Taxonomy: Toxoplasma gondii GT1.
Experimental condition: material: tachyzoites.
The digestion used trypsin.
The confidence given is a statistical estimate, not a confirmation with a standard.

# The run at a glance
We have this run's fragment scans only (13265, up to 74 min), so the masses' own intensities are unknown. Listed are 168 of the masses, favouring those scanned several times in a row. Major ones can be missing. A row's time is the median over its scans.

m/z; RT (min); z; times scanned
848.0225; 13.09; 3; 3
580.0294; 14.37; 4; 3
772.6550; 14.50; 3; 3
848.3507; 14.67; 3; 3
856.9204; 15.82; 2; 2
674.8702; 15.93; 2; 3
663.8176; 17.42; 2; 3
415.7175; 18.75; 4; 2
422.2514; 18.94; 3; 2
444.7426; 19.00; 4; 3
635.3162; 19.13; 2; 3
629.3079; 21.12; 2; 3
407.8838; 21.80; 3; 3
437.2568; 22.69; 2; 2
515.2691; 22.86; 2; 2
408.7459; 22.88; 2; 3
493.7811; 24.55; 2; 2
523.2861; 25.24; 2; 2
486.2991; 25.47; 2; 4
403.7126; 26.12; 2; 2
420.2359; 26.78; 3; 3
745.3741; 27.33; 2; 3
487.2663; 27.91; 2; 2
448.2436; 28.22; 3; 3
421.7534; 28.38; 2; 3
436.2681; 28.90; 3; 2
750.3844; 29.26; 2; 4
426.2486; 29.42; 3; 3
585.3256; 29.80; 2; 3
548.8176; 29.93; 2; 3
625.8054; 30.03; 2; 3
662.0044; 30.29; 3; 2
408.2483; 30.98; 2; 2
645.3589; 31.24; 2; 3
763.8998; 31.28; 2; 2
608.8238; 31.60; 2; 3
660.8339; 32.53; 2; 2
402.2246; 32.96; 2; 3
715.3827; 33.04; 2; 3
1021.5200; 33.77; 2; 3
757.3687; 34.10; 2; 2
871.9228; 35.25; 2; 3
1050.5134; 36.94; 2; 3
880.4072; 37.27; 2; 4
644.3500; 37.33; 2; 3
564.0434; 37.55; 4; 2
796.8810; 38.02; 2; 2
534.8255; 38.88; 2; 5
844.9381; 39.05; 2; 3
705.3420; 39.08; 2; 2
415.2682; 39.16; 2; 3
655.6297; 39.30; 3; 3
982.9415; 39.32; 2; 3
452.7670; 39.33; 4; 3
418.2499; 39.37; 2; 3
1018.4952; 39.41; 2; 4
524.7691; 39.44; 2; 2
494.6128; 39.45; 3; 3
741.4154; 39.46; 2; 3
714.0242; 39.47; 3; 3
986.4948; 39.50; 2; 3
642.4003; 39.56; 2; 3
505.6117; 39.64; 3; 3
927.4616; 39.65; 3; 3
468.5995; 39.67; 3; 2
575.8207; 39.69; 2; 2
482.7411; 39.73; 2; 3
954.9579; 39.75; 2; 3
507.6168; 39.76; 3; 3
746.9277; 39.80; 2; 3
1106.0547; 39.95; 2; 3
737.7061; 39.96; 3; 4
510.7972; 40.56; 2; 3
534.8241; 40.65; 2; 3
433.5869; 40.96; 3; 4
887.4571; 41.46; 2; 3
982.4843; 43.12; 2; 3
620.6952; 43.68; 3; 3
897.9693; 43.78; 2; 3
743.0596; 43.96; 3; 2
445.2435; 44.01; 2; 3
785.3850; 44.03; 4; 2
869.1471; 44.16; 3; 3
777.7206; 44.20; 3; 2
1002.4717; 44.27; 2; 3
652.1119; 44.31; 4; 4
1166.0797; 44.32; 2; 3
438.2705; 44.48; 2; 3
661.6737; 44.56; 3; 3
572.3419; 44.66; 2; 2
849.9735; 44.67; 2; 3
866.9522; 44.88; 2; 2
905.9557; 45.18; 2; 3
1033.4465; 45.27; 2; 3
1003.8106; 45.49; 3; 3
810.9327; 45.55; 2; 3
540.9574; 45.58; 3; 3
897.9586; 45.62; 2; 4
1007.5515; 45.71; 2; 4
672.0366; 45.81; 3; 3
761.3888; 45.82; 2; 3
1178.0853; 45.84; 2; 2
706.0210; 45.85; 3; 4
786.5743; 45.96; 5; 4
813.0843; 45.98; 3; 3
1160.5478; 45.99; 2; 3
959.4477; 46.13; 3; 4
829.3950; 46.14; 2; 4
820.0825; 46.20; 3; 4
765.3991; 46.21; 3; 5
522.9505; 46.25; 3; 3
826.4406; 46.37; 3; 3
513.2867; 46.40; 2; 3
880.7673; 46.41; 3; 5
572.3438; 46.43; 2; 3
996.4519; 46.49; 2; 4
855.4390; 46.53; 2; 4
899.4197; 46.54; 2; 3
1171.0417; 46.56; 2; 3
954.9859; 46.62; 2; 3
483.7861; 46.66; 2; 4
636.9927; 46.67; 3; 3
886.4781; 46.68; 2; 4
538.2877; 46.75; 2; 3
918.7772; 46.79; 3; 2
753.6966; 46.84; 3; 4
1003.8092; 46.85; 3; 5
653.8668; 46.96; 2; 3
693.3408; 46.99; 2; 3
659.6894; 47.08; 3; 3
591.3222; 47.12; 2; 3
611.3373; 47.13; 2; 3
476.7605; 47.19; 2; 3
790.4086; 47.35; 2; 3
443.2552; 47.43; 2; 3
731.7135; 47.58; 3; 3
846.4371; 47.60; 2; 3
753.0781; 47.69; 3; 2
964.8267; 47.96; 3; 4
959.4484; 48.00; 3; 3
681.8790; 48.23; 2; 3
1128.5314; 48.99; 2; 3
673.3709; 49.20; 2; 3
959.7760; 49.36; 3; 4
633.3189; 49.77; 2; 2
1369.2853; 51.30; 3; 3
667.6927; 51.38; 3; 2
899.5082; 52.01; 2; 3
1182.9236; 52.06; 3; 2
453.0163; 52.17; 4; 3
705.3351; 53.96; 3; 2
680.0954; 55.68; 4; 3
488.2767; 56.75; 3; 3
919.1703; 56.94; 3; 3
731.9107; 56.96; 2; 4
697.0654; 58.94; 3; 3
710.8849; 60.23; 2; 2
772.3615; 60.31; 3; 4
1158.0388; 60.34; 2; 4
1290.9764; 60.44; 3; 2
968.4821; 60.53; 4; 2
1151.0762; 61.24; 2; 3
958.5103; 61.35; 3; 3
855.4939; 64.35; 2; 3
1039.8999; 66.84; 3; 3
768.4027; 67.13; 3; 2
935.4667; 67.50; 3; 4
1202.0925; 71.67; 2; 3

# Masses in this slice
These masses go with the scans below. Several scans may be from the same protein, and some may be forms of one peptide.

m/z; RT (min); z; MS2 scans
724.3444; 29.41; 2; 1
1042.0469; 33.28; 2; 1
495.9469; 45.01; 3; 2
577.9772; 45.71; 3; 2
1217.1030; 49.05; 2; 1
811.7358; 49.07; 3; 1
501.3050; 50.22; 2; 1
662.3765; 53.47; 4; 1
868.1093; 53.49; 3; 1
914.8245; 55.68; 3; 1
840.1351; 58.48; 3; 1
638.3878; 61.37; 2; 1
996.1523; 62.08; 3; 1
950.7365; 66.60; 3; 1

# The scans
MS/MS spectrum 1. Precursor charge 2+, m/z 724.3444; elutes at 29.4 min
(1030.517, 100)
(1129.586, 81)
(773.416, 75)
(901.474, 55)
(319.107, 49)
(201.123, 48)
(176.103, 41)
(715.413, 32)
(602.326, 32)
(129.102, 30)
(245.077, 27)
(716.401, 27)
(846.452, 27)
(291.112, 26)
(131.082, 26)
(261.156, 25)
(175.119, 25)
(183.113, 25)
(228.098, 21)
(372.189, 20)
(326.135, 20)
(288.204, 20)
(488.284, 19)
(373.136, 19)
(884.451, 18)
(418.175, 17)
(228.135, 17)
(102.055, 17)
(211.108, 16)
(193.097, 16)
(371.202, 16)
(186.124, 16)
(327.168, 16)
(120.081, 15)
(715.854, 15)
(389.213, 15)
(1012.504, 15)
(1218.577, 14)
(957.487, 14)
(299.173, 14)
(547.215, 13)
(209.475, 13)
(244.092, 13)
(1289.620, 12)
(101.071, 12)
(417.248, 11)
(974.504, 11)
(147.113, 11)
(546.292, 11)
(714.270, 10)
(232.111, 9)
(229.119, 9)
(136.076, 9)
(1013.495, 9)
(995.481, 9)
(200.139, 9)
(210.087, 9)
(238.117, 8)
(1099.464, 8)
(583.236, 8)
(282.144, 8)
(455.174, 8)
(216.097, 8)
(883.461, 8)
Rank 1: no reliable match

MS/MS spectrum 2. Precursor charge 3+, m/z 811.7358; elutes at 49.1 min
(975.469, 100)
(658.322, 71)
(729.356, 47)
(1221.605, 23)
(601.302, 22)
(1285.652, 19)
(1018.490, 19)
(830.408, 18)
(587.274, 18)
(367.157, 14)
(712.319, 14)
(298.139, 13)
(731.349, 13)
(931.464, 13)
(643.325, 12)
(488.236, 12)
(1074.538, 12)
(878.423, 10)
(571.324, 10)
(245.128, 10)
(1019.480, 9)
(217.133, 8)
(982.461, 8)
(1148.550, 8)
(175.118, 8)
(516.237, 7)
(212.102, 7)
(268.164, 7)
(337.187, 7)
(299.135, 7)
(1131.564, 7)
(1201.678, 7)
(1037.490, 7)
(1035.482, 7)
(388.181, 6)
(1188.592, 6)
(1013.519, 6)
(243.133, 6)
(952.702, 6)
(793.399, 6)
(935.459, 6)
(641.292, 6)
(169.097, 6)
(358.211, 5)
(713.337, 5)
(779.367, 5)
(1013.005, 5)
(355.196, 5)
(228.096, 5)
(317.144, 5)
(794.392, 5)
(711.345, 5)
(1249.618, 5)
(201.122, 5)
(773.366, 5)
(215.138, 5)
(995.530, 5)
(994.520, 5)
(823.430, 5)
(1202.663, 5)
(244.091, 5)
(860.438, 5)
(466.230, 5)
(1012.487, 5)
Rank 1: IEDGAFASPFLPGLSTTAGPSGQGR
Confidence in the match: firm
Alternatives: none
From: Uncharacterized protein (TGGT1_312420, S7USQ4)
Assignments: 175.118 is y1+; 215.138 is a2+; 243.133 is b2+; 244.091 is internal DGA; 268.164 is internal LPG; 299.135 is internal GPSG; 355.196 is internal PGLS; 358.211 is internal PFL; 466.230 is y10++; 601.302 is y6+; 641.292 is y7-NH3+; 643.325 is y14++; 658.322 is y7+; 711.345 is y8-H2O+; 729.356 is y8+; 830.408 is y9+; 931.464 is y10+; 1018.490 is y11+; 1035.482 is b10+; 1131.564 is y12+; 1148.550 is b11+; 1188.592 is y13+; 1285.652 is y14+

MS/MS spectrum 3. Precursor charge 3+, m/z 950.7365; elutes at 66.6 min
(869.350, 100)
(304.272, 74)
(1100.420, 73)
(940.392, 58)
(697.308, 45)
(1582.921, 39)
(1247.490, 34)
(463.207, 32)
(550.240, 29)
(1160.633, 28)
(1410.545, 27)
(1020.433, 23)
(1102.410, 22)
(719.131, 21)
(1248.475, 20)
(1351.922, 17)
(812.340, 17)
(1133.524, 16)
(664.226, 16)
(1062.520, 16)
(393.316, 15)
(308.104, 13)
Rank 1: no peptide assigned

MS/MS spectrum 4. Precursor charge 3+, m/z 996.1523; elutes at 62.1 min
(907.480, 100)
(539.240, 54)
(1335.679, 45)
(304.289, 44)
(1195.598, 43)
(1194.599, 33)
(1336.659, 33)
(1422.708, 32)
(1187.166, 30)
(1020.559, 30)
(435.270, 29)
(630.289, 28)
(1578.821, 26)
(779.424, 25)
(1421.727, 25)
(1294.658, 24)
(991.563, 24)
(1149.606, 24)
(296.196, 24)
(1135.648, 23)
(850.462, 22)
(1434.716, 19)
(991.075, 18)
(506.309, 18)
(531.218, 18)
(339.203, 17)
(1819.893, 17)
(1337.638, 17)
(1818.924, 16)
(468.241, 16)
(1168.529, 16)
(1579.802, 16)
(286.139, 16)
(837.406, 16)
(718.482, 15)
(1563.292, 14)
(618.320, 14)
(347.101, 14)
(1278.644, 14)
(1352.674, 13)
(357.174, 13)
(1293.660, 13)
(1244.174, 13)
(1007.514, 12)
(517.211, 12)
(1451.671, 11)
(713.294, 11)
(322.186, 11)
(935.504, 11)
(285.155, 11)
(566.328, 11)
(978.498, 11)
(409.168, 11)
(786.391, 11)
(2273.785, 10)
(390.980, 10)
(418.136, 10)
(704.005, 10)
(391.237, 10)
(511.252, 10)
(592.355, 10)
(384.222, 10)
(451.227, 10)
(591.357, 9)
Rank 1: AVDAC[Carbamidomethyl]IPSGPAEPWTVGEEIGAC[Carbamidomethyl]LALFR
Confidence in the match: firm
Alternatives: none
From: Uncharacterized protein (TGGT1_312420, S7USQ4)
Assignments: 286.139 is b3+; 322.186 is y2+; 347.101 is internal DAC[Carbamidomethyl]; 357.174 is b4+; 435.270 is y3+; 506.309 is y4+; 517.211 is b5+; 630.289 is b6+; 779.424 is y6+; 850.462 is y7+; 907.480 is y8+; 1020.559 is y9+; 1149.606 is y10+; 1168.529 is b12+; 1278.644 is y11+; 1335.679 is y12+; 1434.716 is y13+; 1451.671 is b14+; 1818.924 is y16+

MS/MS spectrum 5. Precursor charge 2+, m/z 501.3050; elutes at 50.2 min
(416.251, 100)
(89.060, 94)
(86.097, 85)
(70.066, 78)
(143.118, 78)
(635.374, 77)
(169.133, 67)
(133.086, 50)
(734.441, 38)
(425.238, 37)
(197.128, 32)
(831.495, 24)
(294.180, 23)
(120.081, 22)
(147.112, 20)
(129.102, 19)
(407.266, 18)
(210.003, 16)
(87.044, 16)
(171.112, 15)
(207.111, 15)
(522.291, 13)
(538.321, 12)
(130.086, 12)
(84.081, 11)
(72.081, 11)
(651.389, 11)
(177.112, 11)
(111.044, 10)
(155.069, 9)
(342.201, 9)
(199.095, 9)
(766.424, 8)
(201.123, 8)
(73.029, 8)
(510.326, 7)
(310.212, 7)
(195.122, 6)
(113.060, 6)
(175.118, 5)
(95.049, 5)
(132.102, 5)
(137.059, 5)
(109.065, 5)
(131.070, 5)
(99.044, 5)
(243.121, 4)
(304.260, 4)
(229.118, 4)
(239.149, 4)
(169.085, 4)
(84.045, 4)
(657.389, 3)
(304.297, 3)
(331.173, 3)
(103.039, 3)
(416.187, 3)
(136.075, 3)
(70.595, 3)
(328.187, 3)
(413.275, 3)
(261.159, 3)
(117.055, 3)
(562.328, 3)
Rank 1: GLPVLDIFK
Confidence in the match: firm
Alternatives: none
From: SAG-related sequence SRS17B (TGGT1_319350, A0A125YRK7)
Assignments: 70.066 is Imm-P; 72.081 is Imm-V; 84.081 is Imm-K-NH3; 86.097 is Imm-L/I; 120.081 is Imm-F; 129.102 is y1-H2O+; 130.086 is y1-NH3+; 143.118 is a2+; 147.112 is y1+; 169.133 is internal PV-CO; 171.112 is b2+; 197.128 is internal PV; 201.123 is internal LD-CO; 229.118 is internal LD; 261.159 is internal IF; 294.180 is y2+; 310.212 is internal LPV; 328.187 is internal VLD; 342.201 is internal LDI; 407.266 is y3+; 416.251 is y7++; 425.238 is internal PVLD; 522.291 is y4+; 538.321 is internal PVLDI; 635.374 is y5+; 734.441 is y6+; 831.495 is y7+

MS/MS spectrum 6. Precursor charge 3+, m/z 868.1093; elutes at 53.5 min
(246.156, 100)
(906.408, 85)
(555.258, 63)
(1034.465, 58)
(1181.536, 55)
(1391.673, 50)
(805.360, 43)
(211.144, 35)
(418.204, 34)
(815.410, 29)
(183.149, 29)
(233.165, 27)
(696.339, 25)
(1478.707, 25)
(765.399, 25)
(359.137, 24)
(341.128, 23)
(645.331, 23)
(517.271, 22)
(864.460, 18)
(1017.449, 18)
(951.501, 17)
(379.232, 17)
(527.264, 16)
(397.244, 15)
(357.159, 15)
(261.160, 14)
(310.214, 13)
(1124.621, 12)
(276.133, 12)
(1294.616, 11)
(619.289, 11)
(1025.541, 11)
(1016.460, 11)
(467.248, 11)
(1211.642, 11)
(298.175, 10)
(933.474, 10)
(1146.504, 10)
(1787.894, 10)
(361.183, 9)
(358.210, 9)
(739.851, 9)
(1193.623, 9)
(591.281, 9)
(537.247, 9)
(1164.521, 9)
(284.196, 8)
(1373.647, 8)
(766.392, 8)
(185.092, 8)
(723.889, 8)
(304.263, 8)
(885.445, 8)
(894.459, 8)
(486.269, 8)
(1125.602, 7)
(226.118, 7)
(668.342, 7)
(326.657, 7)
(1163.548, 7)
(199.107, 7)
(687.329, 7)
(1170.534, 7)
Rank 1: FLPTC[Carbamidomethyl]PVPLVSPLFQTC[Carbamidomethyl]QVGDAR
Confidence in the match: firm
Alternatives: none
From: Uncharacterized protein (TGGT1_312420, S7USQ4)
Assignments: 183.149 is internal LP-CO; 185.092 is internal SP; 199.107 is internal PT; 211.144 is internal LP; 233.165 is a2+; 246.156 is y2+; 261.160 is b2+; 276.133 is internal FQ; 298.175 is internal SPL; 310.214 is internal VPL; 341.128 is internal PTC[Carbamidomethyl]-H2O; 357.159 is internal C[Carbamidomethyl]PV; 358.210 is b3+; 359.137 is internal PTC[Carbamidomethyl]; 361.183 is y3+; 397.244 is internal PLVS; 418.204 is y4+; 486.269 is internal PLFQ; 517.271 is y5+; 555.258 is internal PTC[Carbamidomethyl]PV; 619.289 is b5+; 645.331 is y6+; 687.329 is y12-H2O++; 696.339 is y12++; 739.851 is y13++; 805.360 is y7+; 815.410 is b7+; 885.445 is y16-H2O++; 894.459 is y16++; 906.408 is y8+; 1016.460 is y9-H2O+; 1017.449 is y9-NH3+; 1025.541 is b9+; 1034.465 is y9+; 1124.621 is b10+; 1164.521 is y10-NH3+; 1181.536 is y10+; 1193.623 is b11-H2O+; 1211.642 is b11+; 1294.616 is y11+; 1373.647 is y12-H2O+; 1391.673 is y12+; 1478.707 is y13+; 1787.894 is y16+

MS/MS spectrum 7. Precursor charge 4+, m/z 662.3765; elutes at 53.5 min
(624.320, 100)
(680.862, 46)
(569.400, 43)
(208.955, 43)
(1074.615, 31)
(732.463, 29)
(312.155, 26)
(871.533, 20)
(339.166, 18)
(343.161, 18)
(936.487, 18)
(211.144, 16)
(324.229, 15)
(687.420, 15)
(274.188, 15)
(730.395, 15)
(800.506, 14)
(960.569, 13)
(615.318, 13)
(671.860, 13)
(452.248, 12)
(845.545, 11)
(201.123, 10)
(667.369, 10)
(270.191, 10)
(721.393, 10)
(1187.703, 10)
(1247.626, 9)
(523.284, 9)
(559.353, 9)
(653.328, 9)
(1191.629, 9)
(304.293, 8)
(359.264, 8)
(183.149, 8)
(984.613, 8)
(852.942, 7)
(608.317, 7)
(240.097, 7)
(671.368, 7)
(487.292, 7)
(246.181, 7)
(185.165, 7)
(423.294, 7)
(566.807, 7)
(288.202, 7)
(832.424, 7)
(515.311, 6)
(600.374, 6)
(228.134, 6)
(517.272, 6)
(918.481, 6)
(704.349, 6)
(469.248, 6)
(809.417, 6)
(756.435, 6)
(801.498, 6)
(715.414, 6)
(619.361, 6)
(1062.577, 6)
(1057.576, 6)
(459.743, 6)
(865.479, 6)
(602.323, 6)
Rank 1: KGVGEHIGGTPVDLVLNDLYPLIVK
Confidence in the match: firm
Alternatives: none
From: Dense granule protein DG32 (TGGT1_297880, A0A125YME3)
Assignments: 183.149 is internal PL-CO; 211.144 is internal PL; 228.134 is internal LN; 246.181 is y2+; 312.155 is internal PVD; 324.229 is internal PLI; 343.161 is internal LND; 359.264 is y3+; 423.294 is internal PLIV; 459.743 is b10-H2O++; 487.292 is internal LYPL; 517.272 is b11++; 566.807 is b12++; 569.400 is y5+; 608.317 is b6+; 615.318 is b13-H2O++; 624.320 is b13++; 671.860 is b14-H2O++; 680.862 is b14++; 721.393 is b7+; 730.395 is b15++; 732.463 is y6+; 845.545 is y7+; 918.481 is b10-H2O+; 936.487 is b10+; 960.569 is y8+; 1074.615 is y9+; 1187.703 is y10+; 1247.626 is b13+

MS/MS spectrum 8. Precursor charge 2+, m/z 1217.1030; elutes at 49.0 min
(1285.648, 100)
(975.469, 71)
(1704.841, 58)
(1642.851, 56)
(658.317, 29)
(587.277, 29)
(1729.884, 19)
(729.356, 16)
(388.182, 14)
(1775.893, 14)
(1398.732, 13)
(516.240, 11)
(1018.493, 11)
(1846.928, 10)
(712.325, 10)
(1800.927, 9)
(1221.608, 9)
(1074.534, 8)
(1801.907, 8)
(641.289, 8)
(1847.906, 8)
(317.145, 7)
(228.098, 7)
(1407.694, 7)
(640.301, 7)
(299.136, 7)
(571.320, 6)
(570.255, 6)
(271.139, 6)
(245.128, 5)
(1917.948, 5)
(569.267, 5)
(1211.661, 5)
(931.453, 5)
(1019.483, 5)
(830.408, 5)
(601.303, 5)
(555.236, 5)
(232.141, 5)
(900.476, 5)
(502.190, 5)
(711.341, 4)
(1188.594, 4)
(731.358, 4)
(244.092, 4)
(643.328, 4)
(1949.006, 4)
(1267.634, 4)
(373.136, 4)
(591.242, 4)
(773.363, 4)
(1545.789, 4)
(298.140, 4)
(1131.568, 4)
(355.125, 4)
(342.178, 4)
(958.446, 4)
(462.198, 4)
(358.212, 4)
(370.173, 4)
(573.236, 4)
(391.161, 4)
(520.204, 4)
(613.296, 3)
The same neutral mass as scan 2, at another charge and at about the same time. Shared peaks include that scan's y8+, y9+, y10+, y11+, y12+, y13+, y14+ and y14++.
Rank 1: IEDGAFASPFLPGLSTTAGPSGQGR
Confidence in the match: firm
Alternatives: none
From: Uncharacterized protein (TGGT1_312420, S7USQ4)
Assignments: 232.141 is y2+; 244.092 is internal DGA; 245.128 is internal PF; 299.136 is internal GPSG; 358.212 is internal PFL; 370.173 is internal PSGQ; 373.136 is internal EDGA; 391.161 is internal DGAF; 601.303 is y6+; 641.289 is y7-NH3+; 643.328 is y14++; 658.317 is y7+; 711.341 is y8-H2O+; 712.325 is y8-NH3+; 729.356 is y8+; 830.408 is y9+; 931.453 is y10+; 1018.493 is y11+; 1131.568 is y12+; 1188.594 is y13+; 1267.634 is y14-H2O+; 1285.648 is y14+; 1398.732 is y15+; 1545.789 is y16+; 1642.851 is y17+; 1704.841 is b17+; 1729.884 is y18+; 1775.893 is b18+; 1800.927 is y19+

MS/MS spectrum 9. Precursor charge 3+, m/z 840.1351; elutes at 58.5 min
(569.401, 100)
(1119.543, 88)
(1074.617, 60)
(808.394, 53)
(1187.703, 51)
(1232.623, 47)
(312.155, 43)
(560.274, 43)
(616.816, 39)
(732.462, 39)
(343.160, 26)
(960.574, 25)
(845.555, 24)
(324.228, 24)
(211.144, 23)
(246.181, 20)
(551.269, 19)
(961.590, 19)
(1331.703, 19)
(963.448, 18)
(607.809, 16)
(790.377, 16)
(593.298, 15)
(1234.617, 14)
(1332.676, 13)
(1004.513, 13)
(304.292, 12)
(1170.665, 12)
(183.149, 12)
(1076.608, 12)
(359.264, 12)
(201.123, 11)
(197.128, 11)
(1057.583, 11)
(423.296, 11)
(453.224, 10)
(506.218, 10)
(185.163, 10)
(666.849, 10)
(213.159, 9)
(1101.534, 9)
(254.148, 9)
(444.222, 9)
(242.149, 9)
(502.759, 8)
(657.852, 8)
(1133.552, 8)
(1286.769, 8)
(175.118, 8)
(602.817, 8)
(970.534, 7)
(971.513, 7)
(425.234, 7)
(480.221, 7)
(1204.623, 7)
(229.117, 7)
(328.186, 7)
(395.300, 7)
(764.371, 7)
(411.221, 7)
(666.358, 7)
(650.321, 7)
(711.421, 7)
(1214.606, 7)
Against scan 7, the neutral mass is about 128.09 Da lighter. Recurring here: scan 7's y2+, y3+, y5+, y6+, y7+, y8+, y9+ and y10+. Moved by the same mass, divided by the ion's charge: that scan's b6+ to 480.221 (b5+ here), b7+ to 593.298 (b6+ here), b10+ to 808.394 (b9+ here), b11++ to 453.224 (b10++ here), b12++ to 502.759 (b11++ here).
Rank 1: GVGEHIGGTPVDLVLNDLYPLIVK
Confidence in the match: firm
Alternatives: none
From: Dense granule protein DG32 (TGGT1_297880, A0A125YME3)
Assignments: 183.149 is internal PL-CO; 185.163 is internal LV-CO; 197.128 is internal PV; 201.123 is internal DL-CO; 211.144 is internal PL; 213.159 is internal LV; 229.117 is internal DL; 246.181 is y2+; 312.155 is internal PVD; 324.228 is internal PLI; 328.186 is internal VDL; 343.160 is b4+; 359.264 is y3+; 423.296 is internal PLIV; 444.222 is b10-H2O++; 453.224 is b10++; 480.221 is b5+; 502.759 is b11++; 551.269 is b12-H2O++; 560.274 is b12++; 569.401 is y5+; 593.298 is b6+; 607.809 is b13-H2O++; 616.816 is b13++; 650.321 is b7+; 666.358 is b14++; 732.462 is y6+; 790.377 is b9-H2O+; 808.394 is b9+; 845.555 is y7+; 960.574 is y8+; 1004.513 is b11+; 1057.583 is y9-NH3+; 1074.617 is y9+; 1101.534 is b12-H2O+; 1119.543 is b12+; 1170.665 is y10-NH3+; 1187.703 is y10+; 1204.623 is a13+; 1214.606 is b13-H2O+; 1232.623 is b13+; 1286.769 is y11+; 1331.703 is b14+

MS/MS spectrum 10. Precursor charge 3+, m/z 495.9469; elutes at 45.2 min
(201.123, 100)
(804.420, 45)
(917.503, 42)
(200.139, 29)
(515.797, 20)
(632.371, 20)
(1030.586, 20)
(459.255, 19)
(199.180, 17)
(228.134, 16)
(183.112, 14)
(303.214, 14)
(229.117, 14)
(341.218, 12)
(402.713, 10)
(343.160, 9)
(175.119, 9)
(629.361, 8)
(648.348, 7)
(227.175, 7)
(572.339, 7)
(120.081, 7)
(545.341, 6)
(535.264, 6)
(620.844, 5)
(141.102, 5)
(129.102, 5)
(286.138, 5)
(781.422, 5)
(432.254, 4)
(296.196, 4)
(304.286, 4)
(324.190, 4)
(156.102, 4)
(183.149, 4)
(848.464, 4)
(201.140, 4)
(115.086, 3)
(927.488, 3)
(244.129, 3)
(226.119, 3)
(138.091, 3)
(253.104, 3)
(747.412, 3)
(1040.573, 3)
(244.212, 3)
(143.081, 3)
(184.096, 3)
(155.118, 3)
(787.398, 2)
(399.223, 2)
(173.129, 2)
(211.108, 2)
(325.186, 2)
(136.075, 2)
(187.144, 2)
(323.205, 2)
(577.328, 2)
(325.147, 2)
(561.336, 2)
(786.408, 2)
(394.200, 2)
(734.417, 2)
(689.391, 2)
Rank 1: no peptide assigned

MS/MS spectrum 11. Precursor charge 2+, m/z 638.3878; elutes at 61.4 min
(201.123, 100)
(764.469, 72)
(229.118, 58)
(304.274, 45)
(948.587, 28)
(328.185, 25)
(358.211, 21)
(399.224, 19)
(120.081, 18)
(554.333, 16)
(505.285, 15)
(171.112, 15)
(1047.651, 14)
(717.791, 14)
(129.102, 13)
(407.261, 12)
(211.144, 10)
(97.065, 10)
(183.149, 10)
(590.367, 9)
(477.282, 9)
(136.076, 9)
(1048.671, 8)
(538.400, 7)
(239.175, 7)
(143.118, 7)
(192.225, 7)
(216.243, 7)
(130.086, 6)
Rank 1: DIVALPIFFLK
Confidence in the match: firm
Alternatives: none
From: Uncharacterized protein (TGGT1_312420, S7USQ4)
Assignments: 120.081 is Imm-F; 129.102 is y1-H2O+; 130.086 is y1-NH3+; 143.118 is internal VA-CO; 171.112 is internal VA; 183.149 is internal LP-CO; 201.123 is a2+; 211.144 is internal LP; 229.118 is b2+; 328.185 is b3+; 358.211 is internal PIF; 399.224 is b4+; 407.261 is y3+; 554.333 is y4+; 764.469 is y6+; 948.587 is y8+; 1047.651 is y9+

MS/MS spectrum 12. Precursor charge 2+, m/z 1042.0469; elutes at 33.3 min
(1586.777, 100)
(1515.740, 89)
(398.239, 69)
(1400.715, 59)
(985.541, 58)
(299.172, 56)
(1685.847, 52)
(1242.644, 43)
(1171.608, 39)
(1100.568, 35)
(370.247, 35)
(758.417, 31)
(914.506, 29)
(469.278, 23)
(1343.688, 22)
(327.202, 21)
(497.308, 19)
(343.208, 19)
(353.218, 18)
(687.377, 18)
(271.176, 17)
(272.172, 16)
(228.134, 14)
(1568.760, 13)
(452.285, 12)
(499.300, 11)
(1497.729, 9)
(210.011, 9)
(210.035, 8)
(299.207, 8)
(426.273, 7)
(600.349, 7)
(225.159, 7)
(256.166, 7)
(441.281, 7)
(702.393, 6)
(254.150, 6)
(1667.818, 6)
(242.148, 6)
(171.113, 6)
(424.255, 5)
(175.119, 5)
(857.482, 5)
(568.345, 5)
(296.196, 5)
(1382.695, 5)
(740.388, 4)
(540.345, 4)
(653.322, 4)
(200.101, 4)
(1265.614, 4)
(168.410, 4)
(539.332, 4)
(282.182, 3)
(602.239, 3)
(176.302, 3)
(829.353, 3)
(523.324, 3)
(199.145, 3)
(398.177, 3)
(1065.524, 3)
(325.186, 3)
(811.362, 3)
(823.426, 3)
Rank 1: none found

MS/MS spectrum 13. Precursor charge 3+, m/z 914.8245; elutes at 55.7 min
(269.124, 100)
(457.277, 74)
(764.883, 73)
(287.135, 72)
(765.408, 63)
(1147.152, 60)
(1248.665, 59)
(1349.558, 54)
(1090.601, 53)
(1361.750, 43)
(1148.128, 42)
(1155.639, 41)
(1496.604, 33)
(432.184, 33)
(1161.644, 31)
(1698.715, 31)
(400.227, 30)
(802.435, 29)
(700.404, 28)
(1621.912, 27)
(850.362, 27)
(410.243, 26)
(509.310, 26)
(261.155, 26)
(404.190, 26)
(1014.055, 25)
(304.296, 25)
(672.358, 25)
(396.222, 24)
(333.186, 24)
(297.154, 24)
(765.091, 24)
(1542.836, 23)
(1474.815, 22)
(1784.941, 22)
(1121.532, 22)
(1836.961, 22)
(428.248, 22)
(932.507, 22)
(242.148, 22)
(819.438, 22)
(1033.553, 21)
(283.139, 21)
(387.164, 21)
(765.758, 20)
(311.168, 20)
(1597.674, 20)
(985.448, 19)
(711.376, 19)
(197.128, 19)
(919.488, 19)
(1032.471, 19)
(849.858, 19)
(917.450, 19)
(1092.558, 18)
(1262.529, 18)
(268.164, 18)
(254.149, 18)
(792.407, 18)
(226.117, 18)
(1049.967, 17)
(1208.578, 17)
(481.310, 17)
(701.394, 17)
Rank 1: GQTYPGIGALYFLLSAGPHVTAAPVNK
Confidence in the match: good
Alternatives: none
From: Uncharacterized protein (TGGT1_312420, S7USQ4)
Assignments: 226.117 is internal AGP; 242.148 is internal IGA; 261.155 is y2+; 268.164 is internal PGI; 269.124 is b3-H2O+; 287.135 is b3+; 311.168 is internal PVN; 396.222 is internal PGIGA; 432.184 is b4-H2O+; 457.277 is y4+; 509.310 is internal PGIGAL; 700.404 is y7+; 919.488 is y9-NH3+; 1090.601 is y11+; 1147.152 is y23++; 1161.644 is y12+; 1248.665 is y13+; 1361.750 is y14+; 1474.815 is y15+; 1621.912 is y16+; 1784.941 is y17+

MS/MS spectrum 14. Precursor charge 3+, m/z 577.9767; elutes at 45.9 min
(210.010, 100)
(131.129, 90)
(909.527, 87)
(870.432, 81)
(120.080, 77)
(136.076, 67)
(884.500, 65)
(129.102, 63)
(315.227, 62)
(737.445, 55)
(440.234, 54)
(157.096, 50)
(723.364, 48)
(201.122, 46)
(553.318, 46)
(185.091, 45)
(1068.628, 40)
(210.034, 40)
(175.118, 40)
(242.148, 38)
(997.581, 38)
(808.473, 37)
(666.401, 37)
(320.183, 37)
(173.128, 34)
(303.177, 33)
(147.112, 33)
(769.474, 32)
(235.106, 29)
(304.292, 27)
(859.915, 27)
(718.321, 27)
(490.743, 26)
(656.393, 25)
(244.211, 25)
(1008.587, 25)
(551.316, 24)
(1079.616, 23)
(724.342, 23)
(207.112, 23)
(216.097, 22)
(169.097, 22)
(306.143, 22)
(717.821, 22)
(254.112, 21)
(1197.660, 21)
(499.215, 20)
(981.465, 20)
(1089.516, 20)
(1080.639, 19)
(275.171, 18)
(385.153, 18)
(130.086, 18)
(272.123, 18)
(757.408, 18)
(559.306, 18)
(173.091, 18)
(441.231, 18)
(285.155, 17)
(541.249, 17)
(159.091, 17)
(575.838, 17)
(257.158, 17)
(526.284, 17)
Rank 1: SPSFYAAVTAALIHGAR
Confidence in the match: firm
Alternatives: none
From: Uncharacterized protein (TGGT1_312420, S7USQ4)
Assignments: 120.080 is Imm-F; 136.076 is Imm-Y; 157.096 is a2+; 175.118 is y1+; 185.091 is b2+; 242.148 is internal AAV; 254.112 is b3-H2O+; 272.123 is b3+; 303.177 is y3+; 306.143 is internal YAA; 440.234 is y4+; 553.318 is y5+; 575.838 is y12++; 666.401 is y6+; 724.342 is b7+; 737.445 is y7+; 808.473 is y8+; 909.527 is y9+; 1008.587 is y10+; 1079.616 is y11+

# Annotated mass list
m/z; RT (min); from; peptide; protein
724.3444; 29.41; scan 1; unassigned; -
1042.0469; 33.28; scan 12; unassigned; -
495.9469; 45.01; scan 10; unassigned; -
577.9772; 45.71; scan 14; SPSFYAAVTAALIHGAR; Uncharacterized protein (S7USQ4)
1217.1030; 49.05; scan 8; IEDGAFASPFLPGLSTTAGPSGQGR; Uncharacterized protein (S7USQ4)
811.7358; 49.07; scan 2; IEDGAFASPFLPGLSTTAGPSGQGR; Uncharacterized protein (S7USQ4)
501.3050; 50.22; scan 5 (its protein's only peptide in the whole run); GLPVLDIFK; SAG-related sequence SRS17B (A0A125YRK7) (rests on one peptide)
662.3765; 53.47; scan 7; KGVGEHIGGTPVDLVLNDLYPLIVK; Dense granule protein DG32 (A0A125YME3)
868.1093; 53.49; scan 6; FLPTC[Carbamidomethyl]PVPLVSPLFQTC[Carbamidomethyl]QVGDAR; Uncharacterized protein (S7USQ4)
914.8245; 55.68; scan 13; GQTYPGIGALYFLLSAGPHVTAAPVNK; Uncharacterized protein (S7USQ4)
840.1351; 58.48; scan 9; GVGEHIGGTPVDLVLNDLYPLIVK; Dense granule protein DG32 (A0A125YME3)
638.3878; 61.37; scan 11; DIVALPIFFLK; Uncharacterized protein (S7USQ4)
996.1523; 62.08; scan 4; AVDAC[Carbamidomethyl]IPSGPAEPWTVGEEIGAC[Carbamidomethyl]LALFR; Uncharacterized protein (S7USQ4)
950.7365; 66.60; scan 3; unassigned; -

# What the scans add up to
- Scans 2, 4, 6, 8, 11, 13 and 14: 6 peptides of Uncharacterized protein (TGGT1_312420, S7USQ4). These scans cover residues 100-149, 210-226, 421-431, 597-624 and 895-919 of its 1086 residues.
- Scans 7 and 9: 2 peptides of Dense granule protein DG32 (TGGT1_297880, A0A125YME3). These scans cover residues 40-64 of its 219 residues.